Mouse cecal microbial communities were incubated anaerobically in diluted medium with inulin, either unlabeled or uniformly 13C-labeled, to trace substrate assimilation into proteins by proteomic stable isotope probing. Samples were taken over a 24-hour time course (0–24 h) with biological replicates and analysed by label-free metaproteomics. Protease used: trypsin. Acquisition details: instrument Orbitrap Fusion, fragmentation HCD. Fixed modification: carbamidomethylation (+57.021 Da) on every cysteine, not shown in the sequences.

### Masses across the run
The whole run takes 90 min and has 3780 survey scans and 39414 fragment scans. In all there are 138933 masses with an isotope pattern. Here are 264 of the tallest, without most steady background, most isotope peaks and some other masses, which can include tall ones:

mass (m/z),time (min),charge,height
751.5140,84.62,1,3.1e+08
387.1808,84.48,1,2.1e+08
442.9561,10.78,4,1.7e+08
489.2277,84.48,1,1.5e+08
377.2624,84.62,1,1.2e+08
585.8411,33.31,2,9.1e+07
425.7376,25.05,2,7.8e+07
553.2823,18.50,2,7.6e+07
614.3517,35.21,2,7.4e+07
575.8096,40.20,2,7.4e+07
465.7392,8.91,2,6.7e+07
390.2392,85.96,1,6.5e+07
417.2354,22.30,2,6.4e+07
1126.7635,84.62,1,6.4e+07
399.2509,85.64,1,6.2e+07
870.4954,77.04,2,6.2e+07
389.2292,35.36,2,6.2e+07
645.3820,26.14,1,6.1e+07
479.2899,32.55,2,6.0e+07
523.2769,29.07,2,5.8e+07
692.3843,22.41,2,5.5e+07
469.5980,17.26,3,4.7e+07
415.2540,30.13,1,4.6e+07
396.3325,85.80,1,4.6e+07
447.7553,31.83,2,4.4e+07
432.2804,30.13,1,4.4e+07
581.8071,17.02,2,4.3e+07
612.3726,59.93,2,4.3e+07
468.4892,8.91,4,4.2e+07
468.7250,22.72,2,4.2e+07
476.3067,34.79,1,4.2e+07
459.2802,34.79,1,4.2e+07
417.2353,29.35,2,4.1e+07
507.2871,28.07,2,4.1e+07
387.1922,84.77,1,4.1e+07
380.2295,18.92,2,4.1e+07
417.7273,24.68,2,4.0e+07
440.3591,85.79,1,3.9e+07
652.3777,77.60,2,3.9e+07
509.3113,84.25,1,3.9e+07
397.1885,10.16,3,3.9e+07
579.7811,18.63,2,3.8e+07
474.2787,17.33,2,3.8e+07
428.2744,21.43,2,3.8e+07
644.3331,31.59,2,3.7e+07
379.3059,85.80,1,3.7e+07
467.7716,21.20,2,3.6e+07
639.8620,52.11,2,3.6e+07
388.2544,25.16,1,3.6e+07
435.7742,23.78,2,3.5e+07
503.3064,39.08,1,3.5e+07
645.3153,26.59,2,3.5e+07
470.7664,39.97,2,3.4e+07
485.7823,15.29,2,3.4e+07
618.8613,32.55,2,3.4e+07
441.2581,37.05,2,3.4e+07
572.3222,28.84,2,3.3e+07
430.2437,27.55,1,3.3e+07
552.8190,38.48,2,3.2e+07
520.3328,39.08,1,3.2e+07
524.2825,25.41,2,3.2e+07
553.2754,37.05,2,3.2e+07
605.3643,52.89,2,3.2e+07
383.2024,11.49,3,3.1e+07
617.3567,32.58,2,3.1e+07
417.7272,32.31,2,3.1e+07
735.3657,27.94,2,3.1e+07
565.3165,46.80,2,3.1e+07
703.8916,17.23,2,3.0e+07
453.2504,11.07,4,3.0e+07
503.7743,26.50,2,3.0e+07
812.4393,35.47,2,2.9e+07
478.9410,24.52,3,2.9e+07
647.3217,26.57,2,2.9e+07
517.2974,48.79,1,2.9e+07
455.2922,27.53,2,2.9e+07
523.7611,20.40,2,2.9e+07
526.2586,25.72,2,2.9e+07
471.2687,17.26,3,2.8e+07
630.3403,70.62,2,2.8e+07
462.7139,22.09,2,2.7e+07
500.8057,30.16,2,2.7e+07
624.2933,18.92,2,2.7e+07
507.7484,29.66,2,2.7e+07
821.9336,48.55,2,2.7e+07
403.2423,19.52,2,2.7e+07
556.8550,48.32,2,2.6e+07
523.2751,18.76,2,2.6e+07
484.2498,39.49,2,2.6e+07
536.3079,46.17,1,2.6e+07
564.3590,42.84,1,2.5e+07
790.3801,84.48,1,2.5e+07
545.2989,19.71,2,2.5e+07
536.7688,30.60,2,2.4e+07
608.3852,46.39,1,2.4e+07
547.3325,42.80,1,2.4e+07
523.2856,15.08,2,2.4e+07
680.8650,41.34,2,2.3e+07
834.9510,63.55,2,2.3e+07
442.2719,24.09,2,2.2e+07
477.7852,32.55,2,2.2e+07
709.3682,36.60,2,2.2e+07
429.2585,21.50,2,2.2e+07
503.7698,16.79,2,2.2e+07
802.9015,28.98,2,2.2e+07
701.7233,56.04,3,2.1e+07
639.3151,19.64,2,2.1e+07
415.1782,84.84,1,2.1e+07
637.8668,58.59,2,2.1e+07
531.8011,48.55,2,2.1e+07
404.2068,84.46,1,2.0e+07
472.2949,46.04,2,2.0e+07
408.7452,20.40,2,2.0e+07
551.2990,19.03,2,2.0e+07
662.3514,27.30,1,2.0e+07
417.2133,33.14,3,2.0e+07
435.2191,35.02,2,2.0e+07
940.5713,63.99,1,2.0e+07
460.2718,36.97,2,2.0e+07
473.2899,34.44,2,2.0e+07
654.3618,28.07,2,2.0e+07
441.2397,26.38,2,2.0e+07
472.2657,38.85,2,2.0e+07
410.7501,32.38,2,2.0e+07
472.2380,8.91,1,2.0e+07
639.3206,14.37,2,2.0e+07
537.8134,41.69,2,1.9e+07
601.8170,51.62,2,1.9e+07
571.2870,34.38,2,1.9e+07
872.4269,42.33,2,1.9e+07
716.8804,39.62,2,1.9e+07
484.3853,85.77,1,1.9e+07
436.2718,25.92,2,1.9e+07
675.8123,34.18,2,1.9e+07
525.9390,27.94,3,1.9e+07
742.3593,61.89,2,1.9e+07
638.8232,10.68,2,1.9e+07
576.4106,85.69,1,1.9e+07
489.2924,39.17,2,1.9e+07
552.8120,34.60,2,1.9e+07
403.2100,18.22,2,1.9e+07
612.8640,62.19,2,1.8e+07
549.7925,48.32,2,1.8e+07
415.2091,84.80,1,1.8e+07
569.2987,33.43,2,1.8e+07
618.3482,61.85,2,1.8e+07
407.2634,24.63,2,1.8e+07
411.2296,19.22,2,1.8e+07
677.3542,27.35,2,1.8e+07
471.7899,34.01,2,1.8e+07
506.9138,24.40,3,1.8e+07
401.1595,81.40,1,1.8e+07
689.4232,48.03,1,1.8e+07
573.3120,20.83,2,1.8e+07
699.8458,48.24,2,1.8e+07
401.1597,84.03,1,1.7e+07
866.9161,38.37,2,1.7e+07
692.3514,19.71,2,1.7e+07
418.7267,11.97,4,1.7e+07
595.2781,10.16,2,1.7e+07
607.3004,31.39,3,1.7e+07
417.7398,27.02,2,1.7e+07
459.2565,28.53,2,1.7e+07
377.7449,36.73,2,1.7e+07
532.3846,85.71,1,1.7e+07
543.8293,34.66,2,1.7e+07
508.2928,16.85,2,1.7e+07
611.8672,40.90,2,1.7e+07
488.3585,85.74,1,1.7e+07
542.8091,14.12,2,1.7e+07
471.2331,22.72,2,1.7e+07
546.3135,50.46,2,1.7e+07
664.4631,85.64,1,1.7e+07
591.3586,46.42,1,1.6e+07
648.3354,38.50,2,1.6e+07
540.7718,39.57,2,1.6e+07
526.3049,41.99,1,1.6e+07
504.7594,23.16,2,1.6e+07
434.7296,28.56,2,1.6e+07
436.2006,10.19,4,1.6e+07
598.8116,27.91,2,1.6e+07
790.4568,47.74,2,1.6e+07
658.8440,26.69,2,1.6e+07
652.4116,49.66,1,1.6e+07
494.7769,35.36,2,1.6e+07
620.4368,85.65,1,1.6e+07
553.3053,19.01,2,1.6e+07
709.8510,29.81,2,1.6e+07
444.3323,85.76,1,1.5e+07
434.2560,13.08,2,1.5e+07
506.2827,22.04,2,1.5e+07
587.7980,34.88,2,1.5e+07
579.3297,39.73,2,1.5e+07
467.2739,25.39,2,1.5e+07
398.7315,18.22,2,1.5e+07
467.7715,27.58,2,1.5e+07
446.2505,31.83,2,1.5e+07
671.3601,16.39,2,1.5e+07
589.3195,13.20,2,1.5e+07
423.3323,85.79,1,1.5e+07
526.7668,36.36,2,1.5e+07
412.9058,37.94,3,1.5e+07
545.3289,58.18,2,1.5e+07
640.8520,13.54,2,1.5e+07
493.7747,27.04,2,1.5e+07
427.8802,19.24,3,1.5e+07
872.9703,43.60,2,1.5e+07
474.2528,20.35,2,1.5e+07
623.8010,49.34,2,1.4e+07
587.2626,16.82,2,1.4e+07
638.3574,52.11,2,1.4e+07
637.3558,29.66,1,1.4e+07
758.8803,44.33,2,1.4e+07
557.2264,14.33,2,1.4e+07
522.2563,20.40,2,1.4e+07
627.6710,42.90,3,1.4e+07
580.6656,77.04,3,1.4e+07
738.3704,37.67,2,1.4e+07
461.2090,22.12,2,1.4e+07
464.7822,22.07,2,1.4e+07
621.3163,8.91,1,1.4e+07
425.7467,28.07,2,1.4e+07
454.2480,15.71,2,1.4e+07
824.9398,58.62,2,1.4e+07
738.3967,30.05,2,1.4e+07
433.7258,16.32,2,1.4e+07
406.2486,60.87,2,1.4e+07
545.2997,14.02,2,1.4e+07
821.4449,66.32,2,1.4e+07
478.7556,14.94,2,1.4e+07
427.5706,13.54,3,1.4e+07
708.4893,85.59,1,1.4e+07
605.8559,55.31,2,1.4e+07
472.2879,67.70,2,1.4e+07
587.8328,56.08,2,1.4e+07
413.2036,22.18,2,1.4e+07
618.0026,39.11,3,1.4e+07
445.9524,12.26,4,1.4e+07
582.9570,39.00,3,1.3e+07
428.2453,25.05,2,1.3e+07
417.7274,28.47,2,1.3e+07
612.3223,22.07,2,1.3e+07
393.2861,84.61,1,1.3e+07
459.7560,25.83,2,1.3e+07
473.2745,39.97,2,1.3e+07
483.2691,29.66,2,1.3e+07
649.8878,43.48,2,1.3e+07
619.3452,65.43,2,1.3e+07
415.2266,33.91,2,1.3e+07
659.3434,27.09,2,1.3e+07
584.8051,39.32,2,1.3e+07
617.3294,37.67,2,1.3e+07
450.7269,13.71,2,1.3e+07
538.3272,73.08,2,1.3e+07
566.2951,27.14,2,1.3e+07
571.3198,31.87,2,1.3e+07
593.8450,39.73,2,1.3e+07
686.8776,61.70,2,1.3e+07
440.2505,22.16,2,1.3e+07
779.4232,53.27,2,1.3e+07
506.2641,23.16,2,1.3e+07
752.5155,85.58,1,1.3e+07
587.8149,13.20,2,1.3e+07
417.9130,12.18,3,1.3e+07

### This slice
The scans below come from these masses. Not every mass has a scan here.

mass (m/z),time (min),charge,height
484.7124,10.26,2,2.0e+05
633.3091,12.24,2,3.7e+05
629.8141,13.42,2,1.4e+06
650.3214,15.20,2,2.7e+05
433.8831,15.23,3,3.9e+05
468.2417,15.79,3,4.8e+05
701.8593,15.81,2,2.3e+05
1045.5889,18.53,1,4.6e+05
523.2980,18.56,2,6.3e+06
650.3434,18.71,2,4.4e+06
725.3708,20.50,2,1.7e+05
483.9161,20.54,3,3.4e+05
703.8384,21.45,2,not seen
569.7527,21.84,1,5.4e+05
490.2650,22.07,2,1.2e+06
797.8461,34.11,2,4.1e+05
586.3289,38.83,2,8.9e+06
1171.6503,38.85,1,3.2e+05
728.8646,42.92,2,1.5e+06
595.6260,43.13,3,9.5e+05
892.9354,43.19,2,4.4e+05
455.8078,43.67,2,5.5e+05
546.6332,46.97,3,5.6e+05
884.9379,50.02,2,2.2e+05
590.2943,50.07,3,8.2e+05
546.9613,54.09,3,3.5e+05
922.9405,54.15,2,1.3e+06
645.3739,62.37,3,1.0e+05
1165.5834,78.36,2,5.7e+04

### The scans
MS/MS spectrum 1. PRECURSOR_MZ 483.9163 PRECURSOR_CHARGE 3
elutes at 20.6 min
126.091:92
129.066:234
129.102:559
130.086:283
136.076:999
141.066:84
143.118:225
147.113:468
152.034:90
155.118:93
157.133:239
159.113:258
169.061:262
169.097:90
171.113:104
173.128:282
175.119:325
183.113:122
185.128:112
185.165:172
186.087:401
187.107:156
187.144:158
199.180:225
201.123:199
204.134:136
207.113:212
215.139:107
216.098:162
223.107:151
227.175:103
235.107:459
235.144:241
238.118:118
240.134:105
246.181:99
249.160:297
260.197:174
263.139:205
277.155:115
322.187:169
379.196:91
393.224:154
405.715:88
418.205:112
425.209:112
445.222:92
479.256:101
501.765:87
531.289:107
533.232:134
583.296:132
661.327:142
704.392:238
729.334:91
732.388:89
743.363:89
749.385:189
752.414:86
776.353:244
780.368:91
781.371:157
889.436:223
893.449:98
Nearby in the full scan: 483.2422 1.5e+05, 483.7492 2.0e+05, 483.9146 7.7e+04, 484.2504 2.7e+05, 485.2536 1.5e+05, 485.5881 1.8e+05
Peak annotations: y1 at 175.119, y4 at 418.205, y5 at 533.232, y6 at 661.327, y7 at 776.353, y8 at 889.436, y8^2 at 445.222, y9^2 at 501.765, y10^2 at 583.296, b2 at 186.087, b2-NH3 at 169.061, imm. Y at 136.076
Potential peptides:
1) GQVYILN(+0.98)KDEGGR - 99%

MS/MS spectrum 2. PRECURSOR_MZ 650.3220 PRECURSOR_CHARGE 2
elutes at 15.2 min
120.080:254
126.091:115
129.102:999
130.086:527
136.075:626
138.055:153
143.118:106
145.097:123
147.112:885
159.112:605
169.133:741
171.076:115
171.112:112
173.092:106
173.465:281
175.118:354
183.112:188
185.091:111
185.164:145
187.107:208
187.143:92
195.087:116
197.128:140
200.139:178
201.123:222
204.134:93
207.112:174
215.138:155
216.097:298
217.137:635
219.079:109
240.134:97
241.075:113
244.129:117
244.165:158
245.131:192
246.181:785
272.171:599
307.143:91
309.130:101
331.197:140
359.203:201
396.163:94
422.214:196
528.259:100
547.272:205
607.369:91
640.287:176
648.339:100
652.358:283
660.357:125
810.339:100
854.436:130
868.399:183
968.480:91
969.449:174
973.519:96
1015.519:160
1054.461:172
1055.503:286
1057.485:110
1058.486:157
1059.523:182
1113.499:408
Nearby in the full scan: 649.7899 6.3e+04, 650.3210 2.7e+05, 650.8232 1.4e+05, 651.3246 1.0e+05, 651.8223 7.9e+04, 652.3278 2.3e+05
Peak annotations: y1 at 147.112, y2 at 246.181, y5 at 547.272, y6 at 660.357, y8 at 854.436, y9 at 968.480, y10 at 1055.503, y10^2 at 528.259, b2 at 245.131, b6 at 640.287, b10 at 1054.461, y1-H2O at 129.102, y1-NH3 at 130.086, a2 at 217.137, NGH internal at 309.130, SNGH internal at 396.163, NGHI internal at 422.214
Potential peptides:
1) LMSNGHIADDVK - 99%

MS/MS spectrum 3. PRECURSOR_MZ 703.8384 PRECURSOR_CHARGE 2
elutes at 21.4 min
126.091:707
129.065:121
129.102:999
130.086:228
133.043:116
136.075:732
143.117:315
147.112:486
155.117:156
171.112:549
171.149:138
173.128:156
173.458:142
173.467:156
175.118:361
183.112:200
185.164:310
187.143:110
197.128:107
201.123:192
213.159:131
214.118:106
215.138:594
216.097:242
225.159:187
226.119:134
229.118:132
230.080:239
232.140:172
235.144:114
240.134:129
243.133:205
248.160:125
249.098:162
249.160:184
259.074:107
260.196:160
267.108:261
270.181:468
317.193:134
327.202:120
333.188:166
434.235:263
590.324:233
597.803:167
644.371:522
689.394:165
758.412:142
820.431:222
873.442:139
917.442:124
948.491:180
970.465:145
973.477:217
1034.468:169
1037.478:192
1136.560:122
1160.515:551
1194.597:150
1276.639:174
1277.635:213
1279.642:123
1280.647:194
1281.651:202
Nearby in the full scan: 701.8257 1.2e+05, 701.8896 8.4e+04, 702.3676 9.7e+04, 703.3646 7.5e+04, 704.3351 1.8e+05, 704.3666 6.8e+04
Peak annotations: y1 at 175.118, y5 at 590.324, y6 at 689.394, y7 at 820.431, y8 at 948.491, b2 at 216.097
Potential peptides:
1) TNNEQMVTSNLR - 90%

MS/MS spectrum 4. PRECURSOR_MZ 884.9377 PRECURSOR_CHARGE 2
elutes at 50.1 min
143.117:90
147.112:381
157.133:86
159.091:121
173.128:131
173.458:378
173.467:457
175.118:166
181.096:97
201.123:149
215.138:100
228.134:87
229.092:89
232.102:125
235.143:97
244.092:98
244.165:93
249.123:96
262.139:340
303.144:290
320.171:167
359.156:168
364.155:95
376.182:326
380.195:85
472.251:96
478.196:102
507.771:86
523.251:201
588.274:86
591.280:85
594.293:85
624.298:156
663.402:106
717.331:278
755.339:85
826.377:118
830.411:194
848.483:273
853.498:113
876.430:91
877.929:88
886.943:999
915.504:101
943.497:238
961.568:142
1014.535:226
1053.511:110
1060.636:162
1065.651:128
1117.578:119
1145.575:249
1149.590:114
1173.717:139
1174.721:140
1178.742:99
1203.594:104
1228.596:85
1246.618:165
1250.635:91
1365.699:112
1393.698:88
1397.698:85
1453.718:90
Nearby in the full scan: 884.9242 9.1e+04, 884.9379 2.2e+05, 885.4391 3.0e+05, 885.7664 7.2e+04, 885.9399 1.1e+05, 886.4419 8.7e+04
Peak annotations: y1 at 147.112, y2 at 262.139, y3 at 376.182, y4 at 523.251, y5 at 624.298, y6 at 755.339, y7 at 826.377, b2 at 320.171, b6 at 717.331, b7 at 830.411, b8 at 943.497, b8^2 at 472.251, b9 at 1014.535, b9^2 at 507.771, b10 at 1145.575, b11 at 1246.618, b12 at 1393.698, y3-NH3 at 359.156, b2-NH3 at 303.144, a8 at 915.504, a10 at 1117.578, a12 at 1365.699, precursor-NH3^2 at 876.430
Potential peptides:
1) YRPNADIIAMTFNDK - 99%

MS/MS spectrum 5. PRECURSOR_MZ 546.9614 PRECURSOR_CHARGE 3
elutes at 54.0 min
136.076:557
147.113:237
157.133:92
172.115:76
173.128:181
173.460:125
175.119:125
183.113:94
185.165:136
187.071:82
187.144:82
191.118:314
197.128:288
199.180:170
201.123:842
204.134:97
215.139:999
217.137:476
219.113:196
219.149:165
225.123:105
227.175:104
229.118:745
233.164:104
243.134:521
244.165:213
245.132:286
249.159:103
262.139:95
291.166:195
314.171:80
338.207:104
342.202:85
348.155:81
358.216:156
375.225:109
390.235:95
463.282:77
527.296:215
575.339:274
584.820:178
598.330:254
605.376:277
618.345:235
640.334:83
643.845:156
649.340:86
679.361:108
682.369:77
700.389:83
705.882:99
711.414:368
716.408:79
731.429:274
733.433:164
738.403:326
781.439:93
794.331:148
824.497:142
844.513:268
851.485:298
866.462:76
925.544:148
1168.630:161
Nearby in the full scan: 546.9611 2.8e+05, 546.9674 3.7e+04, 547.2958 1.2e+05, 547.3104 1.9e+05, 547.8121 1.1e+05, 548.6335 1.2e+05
Peak annotations: y1 at 147.113, y2 at 204.134, y3 at 291.166, y4 at 390.235, y5 at 527.296, y6 at 598.330, y7 at 711.414, y8 at 824.497, y9 at 925.544, y12 at 1168.630, y12^2 at 584.820, y13^2 at 649.340, y14^2 at 705.882, b2 at 229.118, b3 at 342.202, y13-H2O^2 at 640.334, a2 at 201.123
Potential peptides:
1) VELEN(+0.98)GATILAHVSGK - 95%

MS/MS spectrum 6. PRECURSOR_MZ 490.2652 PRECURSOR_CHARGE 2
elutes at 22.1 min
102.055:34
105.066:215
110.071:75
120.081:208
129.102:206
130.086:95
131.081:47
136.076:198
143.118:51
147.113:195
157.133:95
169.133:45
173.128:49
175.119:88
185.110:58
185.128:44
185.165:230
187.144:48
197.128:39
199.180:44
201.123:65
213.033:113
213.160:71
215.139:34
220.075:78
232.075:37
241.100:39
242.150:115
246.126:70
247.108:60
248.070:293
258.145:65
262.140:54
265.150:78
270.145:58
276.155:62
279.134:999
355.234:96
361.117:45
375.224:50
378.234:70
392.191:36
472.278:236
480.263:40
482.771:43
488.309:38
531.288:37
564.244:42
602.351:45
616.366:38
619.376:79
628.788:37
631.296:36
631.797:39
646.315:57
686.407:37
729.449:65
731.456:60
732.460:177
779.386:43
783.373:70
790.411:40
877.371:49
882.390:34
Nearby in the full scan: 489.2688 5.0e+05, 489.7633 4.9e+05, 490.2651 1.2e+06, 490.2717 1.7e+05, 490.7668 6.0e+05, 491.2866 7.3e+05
Peak annotations: y1 at 147.113, y2 at 276.155, y3 at 375.224, y4 at 488.309, y5 at 616.366, y6 at 729.449, b2 at 248.070, y1-H2O at 129.102, y1-NH3 at 130.086, y2-H2O at 258.145, a2 at 220.075, imm. E at 102.055
Potential peptides:
1) SCIQIVEK with an M+3 precursor - 99%

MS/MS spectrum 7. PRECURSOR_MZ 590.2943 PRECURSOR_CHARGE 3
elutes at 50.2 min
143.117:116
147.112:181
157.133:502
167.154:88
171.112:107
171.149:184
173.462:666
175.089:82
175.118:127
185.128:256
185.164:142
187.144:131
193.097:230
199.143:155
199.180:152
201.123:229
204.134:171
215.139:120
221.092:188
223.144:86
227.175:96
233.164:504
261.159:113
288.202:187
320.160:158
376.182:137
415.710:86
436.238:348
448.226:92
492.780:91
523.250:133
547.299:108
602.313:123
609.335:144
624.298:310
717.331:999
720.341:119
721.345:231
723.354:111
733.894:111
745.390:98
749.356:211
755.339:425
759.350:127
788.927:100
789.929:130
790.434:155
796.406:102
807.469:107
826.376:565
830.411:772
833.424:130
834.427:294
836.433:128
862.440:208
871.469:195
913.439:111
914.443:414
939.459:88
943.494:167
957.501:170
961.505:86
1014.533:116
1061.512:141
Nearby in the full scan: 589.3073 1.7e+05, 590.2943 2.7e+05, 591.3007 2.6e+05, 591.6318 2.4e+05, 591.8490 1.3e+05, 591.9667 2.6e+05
Same neutral mass as scan 4, at another charge and at about the same time. Shared peaks include scan 4's b8, b9, y1, y3, y4, y5, y6 and y7.
Peak annotations: y1 at 147.112, y3 at 376.182, y4 at 523.250, y5 at 624.298, y6 at 755.339, y7 at 826.376, y8 at 939.459, b6 at 717.331, b7 at 830.411, b7^2 at 415.710, b8 at 943.494, b9 at 1014.533
Potential peptides:
1) YRPNADIIAMTFNDK - 99%

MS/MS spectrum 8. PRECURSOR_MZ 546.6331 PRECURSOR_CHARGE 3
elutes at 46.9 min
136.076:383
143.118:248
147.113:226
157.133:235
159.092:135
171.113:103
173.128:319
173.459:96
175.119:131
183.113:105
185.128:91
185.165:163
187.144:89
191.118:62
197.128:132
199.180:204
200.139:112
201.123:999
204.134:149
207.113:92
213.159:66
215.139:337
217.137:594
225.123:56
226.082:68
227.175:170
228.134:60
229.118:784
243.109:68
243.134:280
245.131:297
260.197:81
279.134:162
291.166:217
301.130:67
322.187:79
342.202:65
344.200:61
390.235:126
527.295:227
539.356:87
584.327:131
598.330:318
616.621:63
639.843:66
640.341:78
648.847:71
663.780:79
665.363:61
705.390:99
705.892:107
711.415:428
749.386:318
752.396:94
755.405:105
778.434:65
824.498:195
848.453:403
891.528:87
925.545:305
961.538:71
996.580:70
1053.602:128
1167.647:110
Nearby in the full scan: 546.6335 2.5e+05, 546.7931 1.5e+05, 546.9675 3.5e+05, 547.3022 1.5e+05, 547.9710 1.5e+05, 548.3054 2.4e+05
Against scan 5, the neutral mass is about 0.98 Da lighter. The peaks in common include scan 5's y2, y3, y4, y5, y6, y7, y8 and y9. Shifted by that mass, divided by the ion's charge: that scan's y12 to 1167.647, y12^2 to 584.327, y13^2 to 648.847, y14^2 to 705.390.
Peak annotations: y1 at 147.113, y2 at 204.134, y3 at 291.166, y4 at 390.235, y5 at 527.295, y6 at 598.330, y7 at 711.415, y8 at 824.498, y9 at 925.545, y10 at 996.580, y11 at 1053.602, y12 at 1167.647, y12^2 at 584.327, y13^2 at 648.847, y14^2 at 705.390, b2 at 229.118, b3 at 342.202, y13-H2O^2 at 639.843, y13-NH3^2 at 640.341, b13-H2O^2 at 665.363, a2 at 201.123, LA-CO internal at 157.133, LA internal at 185.128, TI-CO internal at 187.144, TI-H2O internal at 197.128, IL-CO internal at 199.180, TI internal at 215.139, EL-H2O internal at 225.123, IL internal at 227.175, NGA internal at 243.109, EL internal at 243.134, LAH internal at 322.187, y14^2+i at 705.892
Potential peptides:
1) VELENGATILAHVSGK - 99%
Probable second peptide in the scan: MLVSAAEMLK [z=2] - b2 at 245.131, y2 at 260.197, b3 at 344.200, y7 at 749.386, y8 at 848.453, y9 at 961.538

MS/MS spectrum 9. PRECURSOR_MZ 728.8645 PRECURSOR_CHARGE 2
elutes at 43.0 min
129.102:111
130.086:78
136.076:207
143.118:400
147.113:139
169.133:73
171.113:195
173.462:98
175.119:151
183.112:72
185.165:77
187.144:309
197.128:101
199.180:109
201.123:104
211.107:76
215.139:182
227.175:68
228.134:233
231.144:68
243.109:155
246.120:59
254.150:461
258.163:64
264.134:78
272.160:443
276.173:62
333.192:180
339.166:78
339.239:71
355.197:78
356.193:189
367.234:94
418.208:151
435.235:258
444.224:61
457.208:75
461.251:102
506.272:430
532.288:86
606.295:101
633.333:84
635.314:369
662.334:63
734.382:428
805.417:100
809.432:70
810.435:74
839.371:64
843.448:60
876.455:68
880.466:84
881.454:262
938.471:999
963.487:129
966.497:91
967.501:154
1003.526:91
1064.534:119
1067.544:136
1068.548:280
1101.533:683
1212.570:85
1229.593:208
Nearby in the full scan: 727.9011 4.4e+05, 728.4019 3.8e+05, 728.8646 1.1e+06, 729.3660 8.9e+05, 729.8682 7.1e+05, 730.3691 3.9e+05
Peak annotations: y1 at 175.119, y3 at 435.235, y4 at 506.272, y5 at 635.314, y6 at 734.382, y7 at 881.454, y8 at 938.471, y9 at 1101.533, y10 at 1229.593, b2 at 228.134, b3 at 356.193, y3-NH3 at 418.208, y10-NH3 at 1212.570, y10-H2O^2 at 606.295, b2-NH3 at 211.107, b3-NH3 at 339.166, NQ internal at 243.109, imm. Y at 136.076
Potential peptides:
1) INQYGFVEAPYR - 99%

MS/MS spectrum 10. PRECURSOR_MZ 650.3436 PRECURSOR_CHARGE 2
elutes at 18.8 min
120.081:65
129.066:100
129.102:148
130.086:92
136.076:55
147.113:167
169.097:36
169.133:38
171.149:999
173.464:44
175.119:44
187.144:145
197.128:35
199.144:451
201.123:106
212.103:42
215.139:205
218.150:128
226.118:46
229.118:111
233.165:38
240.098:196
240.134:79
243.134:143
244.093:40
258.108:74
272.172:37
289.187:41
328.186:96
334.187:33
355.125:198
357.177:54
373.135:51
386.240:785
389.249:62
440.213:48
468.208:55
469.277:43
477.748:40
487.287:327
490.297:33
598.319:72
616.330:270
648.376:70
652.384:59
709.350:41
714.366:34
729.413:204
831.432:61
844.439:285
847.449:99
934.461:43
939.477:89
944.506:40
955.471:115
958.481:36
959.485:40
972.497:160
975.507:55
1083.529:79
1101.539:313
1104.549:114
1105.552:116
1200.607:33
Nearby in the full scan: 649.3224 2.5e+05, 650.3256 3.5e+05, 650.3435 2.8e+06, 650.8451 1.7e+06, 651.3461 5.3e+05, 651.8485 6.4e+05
Peak annotations: y1 at 147.113, y2 at 218.150, y3 at 289.187, y4 at 386.240, y5 at 487.287, y6 at 616.330, y7 at 729.413, y8 at 844.439, y9 at 972.497, y10 at 1101.539, y11 at 1200.607, b2 at 199.144, b3 at 328.186, y1-H2O at 129.102, y1-NH3 at 130.086, y2-NH3 at 201.123, y5-H2O at 469.277, y6-H2O at 598.319, y9-NH3 at 955.471, y9-H2O^2 at 477.748, y10-H2O at 1083.529, a2 at 171.149, PA internal at 169.097, LE-CO internal at 215.139, VE internal at 229.118, EQ-H2O internal at 240.098, PAA internal at 240.134, LE internal at 243.134, QD internal at 244.093, EQ internal at 258.108, EQD-H2O internal at 355.125, VEQ internal at 357.177, EQD internal at 373.135
Potential peptides:
1) VVEQDLETPAAK - 99%

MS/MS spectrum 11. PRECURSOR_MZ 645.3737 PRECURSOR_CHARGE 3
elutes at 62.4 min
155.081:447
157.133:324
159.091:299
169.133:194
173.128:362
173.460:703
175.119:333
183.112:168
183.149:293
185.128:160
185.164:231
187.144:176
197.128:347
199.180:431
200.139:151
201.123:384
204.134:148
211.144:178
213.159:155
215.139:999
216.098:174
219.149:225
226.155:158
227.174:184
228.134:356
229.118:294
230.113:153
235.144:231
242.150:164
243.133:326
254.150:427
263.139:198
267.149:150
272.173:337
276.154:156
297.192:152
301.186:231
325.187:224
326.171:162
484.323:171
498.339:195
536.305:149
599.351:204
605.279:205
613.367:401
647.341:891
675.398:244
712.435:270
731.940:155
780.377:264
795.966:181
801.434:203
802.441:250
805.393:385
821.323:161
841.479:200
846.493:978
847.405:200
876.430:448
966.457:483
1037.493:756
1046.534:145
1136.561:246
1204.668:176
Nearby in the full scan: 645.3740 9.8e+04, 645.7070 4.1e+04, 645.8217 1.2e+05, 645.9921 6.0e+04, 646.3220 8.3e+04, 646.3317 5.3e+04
Peak annotations: y1 at 175.119, y2 at 272.173, y4 at 498.339, y5 at 613.367, y6 at 712.435, y7 at 841.479, y12^2 at 675.398, y13^2 at 731.940, y14^2 at 795.966, b2 at 229.118, a2 at 201.123
Potential peptides:
1) DINQIRPLAAEVDLIPR with an M+1 precursor - 90%

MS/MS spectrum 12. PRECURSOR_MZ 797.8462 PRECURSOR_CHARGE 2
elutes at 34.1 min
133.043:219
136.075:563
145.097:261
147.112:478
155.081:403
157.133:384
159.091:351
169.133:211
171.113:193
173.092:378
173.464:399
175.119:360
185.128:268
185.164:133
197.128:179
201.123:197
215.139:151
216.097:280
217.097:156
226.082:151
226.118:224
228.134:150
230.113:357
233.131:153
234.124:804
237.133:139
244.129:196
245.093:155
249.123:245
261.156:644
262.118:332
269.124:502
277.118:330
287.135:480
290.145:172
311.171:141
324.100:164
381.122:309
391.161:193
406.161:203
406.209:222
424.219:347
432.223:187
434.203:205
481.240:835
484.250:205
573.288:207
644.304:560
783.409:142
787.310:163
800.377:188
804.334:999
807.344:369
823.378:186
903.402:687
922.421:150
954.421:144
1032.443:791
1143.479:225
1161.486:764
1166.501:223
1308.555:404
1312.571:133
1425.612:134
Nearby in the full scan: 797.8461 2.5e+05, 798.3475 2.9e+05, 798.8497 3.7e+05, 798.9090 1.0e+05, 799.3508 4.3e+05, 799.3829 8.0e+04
Peak annotations: none
Potential peptides: none found

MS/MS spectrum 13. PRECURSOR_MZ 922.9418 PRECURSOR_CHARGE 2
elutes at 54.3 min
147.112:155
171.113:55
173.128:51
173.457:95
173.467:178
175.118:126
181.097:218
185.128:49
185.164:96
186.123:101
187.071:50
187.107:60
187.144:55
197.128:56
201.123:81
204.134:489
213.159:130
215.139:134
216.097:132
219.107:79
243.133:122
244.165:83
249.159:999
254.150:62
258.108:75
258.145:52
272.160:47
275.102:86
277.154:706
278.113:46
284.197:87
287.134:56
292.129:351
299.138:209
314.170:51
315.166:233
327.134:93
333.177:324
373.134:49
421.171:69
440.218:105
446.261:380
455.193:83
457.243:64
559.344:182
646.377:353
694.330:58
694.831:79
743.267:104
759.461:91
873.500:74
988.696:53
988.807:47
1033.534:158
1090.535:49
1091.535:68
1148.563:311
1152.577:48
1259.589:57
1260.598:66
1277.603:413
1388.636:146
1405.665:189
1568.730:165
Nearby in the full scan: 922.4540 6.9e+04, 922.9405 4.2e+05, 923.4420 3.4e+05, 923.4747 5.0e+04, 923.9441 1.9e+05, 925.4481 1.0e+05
Peak annotations: y1 at 147.112, y2 at 204.134, y3 at 333.177, y4 at 446.261, y5 at 559.344, y6 at 646.377, y7 at 759.461, y8 at 873.500, y9 at 1033.534, y10 at 1148.563, y11 at 1277.603, y12 at 1405.665, y13 at 1568.730, b2 at 277.154, b3 at 440.218, y2-H2O at 186.123, y2-NH3 at 187.107, y3-H2O at 315.166, y11-H2O at 1259.589, y12-NH3 at 1388.636, y12-H2O^2 at 694.330, a2 at 249.159, LS-CO internal at 173.128, EG internal at 187.071, LS internal at 201.123, LE-CO internal at 215.139, LE internal at 243.133, QE internal at 258.108, YQ internal at 292.129, YY-CO internal at 299.138, YY internal at 327.134, QED internal at 373.134, YQE internal at 421.171, YYQ internal at 455.193, y12-H2O^2+i at 694.831, y11-H2O+i at 1260.598
Potential peptides:
1) IYYQEDCNLSLLEGK - 99%

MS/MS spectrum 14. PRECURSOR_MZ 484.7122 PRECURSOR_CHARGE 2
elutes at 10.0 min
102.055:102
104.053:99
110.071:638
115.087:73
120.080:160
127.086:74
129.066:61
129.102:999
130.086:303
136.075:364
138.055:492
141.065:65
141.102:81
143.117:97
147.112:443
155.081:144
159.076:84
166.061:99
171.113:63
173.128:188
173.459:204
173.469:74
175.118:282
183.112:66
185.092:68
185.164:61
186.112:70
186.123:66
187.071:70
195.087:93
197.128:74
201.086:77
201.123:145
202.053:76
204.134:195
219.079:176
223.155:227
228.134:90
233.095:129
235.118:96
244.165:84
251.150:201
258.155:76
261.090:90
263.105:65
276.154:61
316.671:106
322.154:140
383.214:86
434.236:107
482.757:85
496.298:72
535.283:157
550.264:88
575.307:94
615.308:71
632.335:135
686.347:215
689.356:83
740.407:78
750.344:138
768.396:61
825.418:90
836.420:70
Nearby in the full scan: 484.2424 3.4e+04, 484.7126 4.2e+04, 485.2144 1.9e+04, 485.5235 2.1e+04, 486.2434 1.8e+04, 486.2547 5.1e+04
Peak annotations: y1 at 175.118, y2 at 322.154, y4 at 550.264, y6 at 750.344, b2 at 219.079, y2-CH4SO at 258.155, y5-CH4SO at 615.308, y6-CH4SO at 686.347, b2-CH4SO at 155.081, imm. E at 102.055, imm. M at 104.053
Potential peptides:
1) AM(+15.99)AEIDM(+15.99)R - 90%

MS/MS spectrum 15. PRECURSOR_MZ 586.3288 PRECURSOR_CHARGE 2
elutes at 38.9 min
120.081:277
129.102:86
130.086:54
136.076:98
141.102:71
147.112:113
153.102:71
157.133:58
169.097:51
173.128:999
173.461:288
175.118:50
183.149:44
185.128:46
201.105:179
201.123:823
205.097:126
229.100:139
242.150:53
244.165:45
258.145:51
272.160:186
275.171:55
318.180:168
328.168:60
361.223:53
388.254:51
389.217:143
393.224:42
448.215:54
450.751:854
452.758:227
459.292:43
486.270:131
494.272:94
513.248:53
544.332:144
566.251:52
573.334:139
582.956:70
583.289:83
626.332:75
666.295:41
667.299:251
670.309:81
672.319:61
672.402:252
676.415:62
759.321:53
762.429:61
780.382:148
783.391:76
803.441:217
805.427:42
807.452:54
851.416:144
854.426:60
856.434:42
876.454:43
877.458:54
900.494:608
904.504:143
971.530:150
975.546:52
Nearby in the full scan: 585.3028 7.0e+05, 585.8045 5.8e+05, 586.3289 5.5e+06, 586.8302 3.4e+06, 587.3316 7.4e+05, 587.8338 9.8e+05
Peak annotations: y1 at 147.112, y2 at 275.171, y3 at 388.254, y4 at 459.292, y5 at 573.334, y6 at 672.402, y7 at 803.441, y8 at 900.494, y8^2 at 450.751, y9 at 971.530, y9^2 at 486.270, b2 at 201.123, b3 at 272.160, y1-H2O at 129.102, y1-NH3 at 130.086, y2-NH3 at 258.145, a2 at 173.128, a3 at 244.165, AP-CO internal at 141.102, LA-CO internal at 157.133, AP internal at 169.097, LA internal at 185.128, PM-CO internal at 201.105, PM internal at 229.100, LQ internal at 242.150, PMV internal at 328.168, PMVNA internal at 513.248, PMVNAL internal at 626.332
Potential peptides:
1) SLAPMVNALQK - 99%

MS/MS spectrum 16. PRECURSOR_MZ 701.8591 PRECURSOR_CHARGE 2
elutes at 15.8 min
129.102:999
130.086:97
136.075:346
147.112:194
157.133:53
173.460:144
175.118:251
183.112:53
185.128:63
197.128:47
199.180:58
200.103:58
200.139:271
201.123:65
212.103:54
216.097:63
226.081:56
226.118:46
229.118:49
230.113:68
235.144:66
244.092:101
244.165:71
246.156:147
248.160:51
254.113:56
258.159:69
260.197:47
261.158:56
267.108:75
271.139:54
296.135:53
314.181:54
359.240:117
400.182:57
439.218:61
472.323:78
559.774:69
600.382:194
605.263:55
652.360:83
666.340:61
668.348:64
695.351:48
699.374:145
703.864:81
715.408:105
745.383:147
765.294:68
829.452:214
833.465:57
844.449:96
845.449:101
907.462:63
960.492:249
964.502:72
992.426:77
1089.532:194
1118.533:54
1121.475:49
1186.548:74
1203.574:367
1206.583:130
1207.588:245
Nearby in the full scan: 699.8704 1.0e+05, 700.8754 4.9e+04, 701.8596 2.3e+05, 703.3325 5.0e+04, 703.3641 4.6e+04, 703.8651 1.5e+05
Peak annotations: y1 at 175.118, y2 at 246.156, y3 at 359.240, y4 at 472.323, y5 at 600.382, y6 at 715.408, y7 at 829.452, y8 at 960.492, y9 at 1089.532, y10 at 1203.574, y11^2 at 666.340, b2 at 200.139, b3 at 314.181, y10-NH3 at 1186.548, b2-NH3 at 183.112
Potential peptides:
1) AKNEMNDQLIAR - 99%

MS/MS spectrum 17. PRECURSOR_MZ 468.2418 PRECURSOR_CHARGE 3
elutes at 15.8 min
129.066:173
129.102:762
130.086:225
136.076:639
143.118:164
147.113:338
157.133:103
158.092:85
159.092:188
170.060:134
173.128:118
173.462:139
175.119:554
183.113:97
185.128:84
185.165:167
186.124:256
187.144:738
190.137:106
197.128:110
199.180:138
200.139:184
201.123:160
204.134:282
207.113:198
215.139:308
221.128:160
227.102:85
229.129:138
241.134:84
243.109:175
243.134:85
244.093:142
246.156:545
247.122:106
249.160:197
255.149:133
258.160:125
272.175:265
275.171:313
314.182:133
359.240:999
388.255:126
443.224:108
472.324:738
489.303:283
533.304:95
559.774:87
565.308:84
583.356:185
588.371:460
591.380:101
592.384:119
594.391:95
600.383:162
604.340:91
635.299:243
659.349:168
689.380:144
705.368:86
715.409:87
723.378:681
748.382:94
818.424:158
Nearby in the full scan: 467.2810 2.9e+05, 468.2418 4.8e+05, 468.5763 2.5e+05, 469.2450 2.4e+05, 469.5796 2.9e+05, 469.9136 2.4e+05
Same neutral mass as scan 16, at another charge and at about the same time. The peaks in common include that scan's b2, b3, y1, y2, y3, y4, y5 and y6.
Peak annotations: y1 at 175.119, y2 at 246.156, y3 at 359.240, y4 at 472.324, y5 at 600.383, y6 at 715.409, b2 at 200.139, b3 at 314.182, b4 at 443.224, y1-NH3 at 158.092, y2-NH3 at 229.129, y5-NH3 at 583.356, b2-NH3 at 183.113
Potential peptides:
1) AKNEMNDQLIAR - 99%

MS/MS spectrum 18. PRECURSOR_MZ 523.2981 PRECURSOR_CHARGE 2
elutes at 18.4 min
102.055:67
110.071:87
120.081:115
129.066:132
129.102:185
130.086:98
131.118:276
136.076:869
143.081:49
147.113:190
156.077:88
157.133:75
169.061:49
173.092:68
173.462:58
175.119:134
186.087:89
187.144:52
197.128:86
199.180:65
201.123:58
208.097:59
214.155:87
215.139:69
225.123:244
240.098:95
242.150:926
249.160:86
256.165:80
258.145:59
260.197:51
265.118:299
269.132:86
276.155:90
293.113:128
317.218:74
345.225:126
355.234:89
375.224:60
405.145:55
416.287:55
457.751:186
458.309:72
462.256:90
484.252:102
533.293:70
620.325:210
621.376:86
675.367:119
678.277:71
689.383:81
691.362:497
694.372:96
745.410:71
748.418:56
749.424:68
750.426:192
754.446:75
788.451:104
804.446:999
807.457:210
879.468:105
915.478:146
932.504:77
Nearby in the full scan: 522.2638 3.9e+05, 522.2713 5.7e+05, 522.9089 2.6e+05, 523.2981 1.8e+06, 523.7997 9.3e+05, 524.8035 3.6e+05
Peak annotations: y1 at 147.113, y2 at 276.155, y3 at 375.224, y4 at 462.256, y5 at 533.293, y6 at 620.325, y7 at 691.362, y8 at 804.446, y9 at 932.504, b2 at 242.150, b3 at 355.234, y1-H2O at 129.102, y1-NH3 at 130.086, y2-H2O at 258.145, y9-NH3 at 915.478, y9-H2O^2 at 457.751, b2-NH3 at 225.123, a2 at 214.155, imm. E at 102.055
Potential peptides:
1) IQIASASVEK - 99%

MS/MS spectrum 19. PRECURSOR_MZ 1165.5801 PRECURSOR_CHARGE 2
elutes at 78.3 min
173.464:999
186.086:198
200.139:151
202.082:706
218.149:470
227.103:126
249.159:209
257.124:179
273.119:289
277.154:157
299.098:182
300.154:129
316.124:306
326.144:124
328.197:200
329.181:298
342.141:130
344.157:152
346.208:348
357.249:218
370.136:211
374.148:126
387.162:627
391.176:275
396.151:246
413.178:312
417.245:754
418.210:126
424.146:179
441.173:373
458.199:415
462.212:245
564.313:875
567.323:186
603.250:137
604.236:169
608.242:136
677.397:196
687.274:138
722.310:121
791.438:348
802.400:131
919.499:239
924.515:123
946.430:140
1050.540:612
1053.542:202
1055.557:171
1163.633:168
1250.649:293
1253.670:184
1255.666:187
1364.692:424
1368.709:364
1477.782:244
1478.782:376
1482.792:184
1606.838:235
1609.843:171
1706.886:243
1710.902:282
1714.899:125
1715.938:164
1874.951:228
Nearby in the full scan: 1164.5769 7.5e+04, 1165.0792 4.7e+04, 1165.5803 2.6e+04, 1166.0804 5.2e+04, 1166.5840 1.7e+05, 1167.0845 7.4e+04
Peak annotations: y2 at 218.149, y3 at 346.208, y4 at 417.245, y5 at 564.313, y6 at 677.397, y7 at 791.438, y8 at 919.499, y9 at 1050.540, y10 at 1163.633, y11 at 1250.649, y12 at 1364.692, y13 at 1477.782, y15 at 1706.886, b2 at 202.082, b3 at 316.124, b4 at 387.162, b5 at 458.199, b7 at 722.310, y2-H2O at 200.139, y3-H2O at 328.197, y3-NH3 at 329.181, b3-NH3 at 299.098, b4-NH3 at 370.136, b5-NH3 at 441.173, b6-H2O at 603.250, b6-NH3 at 604.236, b9-NH3 at 946.430, NA internal at 186.086, NAA internal at 257.124, SNA internal at 273.119, SNAA internal at 344.157, MQN internal at 374.148, FAQA internal at 418.210, y13+i at 1478.782
Potential peptides:
1) NSNAAYTQLNSIMQNIFAQAK with an M+3 precursor - 99%

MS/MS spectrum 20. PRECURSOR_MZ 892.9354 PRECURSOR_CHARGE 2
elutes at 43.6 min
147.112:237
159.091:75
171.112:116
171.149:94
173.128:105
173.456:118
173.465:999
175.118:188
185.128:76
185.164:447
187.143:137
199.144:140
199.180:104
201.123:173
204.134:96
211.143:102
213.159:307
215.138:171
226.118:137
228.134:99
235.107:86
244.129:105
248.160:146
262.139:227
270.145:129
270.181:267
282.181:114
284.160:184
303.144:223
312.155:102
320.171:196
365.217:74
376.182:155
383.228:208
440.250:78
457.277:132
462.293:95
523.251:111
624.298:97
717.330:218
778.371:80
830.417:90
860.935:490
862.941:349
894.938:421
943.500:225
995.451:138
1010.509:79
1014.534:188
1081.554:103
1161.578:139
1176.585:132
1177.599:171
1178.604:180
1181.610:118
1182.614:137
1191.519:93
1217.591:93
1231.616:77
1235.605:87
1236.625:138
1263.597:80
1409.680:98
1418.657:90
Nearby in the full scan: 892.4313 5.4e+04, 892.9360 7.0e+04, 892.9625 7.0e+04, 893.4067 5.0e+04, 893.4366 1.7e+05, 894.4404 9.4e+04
Compared with scan 7, the neutral mass is about 16.00 Da heavier. Shared peaks include scan 7's b6, b7, b8, b9, y1, y3, y4 and y5.
Peak annotations: y1 at 147.112, y2 at 262.139, y3 at 376.182, y4 at 523.251, y5 at 624.298, b2 at 320.171, b6 at 717.330, b7 at 830.417, b8 at 943.500, b9 at 1014.534, b10 at 1161.578, b12 at 1409.680, y2-H2O at 244.129, y7-CH4SO at 778.371, b2-NH3 at 303.144, precursor-CH4SO^2 at 860.935
Potential peptides:
1) YRPNADIIAM(+15.99)TFNDK - 99%

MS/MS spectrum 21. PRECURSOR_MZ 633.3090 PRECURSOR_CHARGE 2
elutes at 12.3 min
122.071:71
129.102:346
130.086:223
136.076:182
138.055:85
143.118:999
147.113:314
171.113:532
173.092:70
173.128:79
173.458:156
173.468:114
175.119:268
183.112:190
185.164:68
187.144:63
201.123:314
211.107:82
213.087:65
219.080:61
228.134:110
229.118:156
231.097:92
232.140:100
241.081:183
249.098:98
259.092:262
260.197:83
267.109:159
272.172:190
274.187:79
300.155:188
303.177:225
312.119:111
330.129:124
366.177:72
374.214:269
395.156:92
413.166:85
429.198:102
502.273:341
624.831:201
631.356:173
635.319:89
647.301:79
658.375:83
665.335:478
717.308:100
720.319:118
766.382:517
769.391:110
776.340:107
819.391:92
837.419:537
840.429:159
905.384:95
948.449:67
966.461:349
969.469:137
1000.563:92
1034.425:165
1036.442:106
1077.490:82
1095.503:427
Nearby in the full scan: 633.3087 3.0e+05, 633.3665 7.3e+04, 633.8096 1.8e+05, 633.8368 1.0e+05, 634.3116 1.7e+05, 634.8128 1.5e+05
Peak annotations: none
Potential peptides: not identified

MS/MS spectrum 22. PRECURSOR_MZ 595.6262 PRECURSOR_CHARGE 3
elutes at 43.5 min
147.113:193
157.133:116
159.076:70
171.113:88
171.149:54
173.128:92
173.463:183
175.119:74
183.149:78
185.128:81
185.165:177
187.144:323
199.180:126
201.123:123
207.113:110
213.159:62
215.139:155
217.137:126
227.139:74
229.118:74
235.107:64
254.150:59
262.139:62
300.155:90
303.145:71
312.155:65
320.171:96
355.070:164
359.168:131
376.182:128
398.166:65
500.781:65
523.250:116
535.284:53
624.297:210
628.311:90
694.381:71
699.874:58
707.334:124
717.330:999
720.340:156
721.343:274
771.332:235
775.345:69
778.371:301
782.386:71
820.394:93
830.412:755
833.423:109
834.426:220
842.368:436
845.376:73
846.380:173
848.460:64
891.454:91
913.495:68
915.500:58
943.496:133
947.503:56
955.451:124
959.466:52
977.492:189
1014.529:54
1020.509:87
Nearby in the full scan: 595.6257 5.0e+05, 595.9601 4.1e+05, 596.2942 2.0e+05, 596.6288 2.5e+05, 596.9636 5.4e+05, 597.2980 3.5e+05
Same neutral mass as scan 20, at another charge and at about the same time. Recurring here: scan 20's b7, b8, b9, y1, y2, y3, y4 and y5.
Peak annotations: y1 at 147.113, y2 at 262.139, y3 at 376.182, y4 at 523.250, y5 at 624.297, y6 at 771.332, y7 at 842.368, y8 at 955.451, b2 at 320.171, b6 at 717.330, b6^2 at 359.168, b7 at 830.412, b8 at 943.496, b9 at 1014.529, y6-CH4SO at 707.334, y7-CH4SO at 778.371, y8-CH4SO at 891.454, b2-NH3 at 303.145, a8 at 915.500, IA-CO internal at 157.133, IA internal at 185.128, DI-CO internal at 201.123, DI internal at 229.118, ADI internal at 300.155, PNAD internal at 398.166
Potential peptides:
1) YRPNADIIAM(+15.99)TFNDK - 99%

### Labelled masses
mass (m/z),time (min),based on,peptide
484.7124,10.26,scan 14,AM(+15.99)AEIDM(+15.99)R
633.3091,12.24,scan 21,unassigned
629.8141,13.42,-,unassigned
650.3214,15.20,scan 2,LMSNGHIADDVK
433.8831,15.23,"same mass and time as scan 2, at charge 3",LMSNGHIADDVK
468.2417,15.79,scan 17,AKNEMNDQLIAR
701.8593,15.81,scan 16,AKNEMNDQLIAR
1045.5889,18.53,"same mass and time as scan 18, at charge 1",IQIASASVEK
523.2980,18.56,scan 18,IQIASASVEK
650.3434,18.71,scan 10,VVEQDLETPAAK
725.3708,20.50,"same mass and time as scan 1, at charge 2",GQVYILN(+0.98)KDEGGR
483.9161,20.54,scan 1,GQVYILN(+0.98)KDEGGR
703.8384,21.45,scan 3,TNNEQMVTSNLR
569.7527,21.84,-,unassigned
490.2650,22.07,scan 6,SCIQIVEK with an M+3 precursor
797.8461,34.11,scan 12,unassigned
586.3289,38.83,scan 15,SLAPMVNALQK
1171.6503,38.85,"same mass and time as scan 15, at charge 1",SLAPMVNALQK
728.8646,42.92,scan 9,INQYGFVEAPYR
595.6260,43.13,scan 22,YRPNADIIAM(+15.99)TFNDK
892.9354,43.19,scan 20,YRPNADIIAM(+15.99)TFNDK
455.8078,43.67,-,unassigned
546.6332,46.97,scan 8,VELENGATILAHVSGK
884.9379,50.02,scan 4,YRPNADIIAMTFNDK
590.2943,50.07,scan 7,YRPNADIIAMTFNDK
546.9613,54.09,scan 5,VELEN(+0.98)GATILAHVSGK
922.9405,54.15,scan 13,IYYQEDCNLSLLEGK
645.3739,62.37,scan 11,DINQIRPLAAEVDLIPR with an M+1 precursor
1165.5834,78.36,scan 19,NSNAAYTQLNSIMQNIFAQAK with an M+3 precursor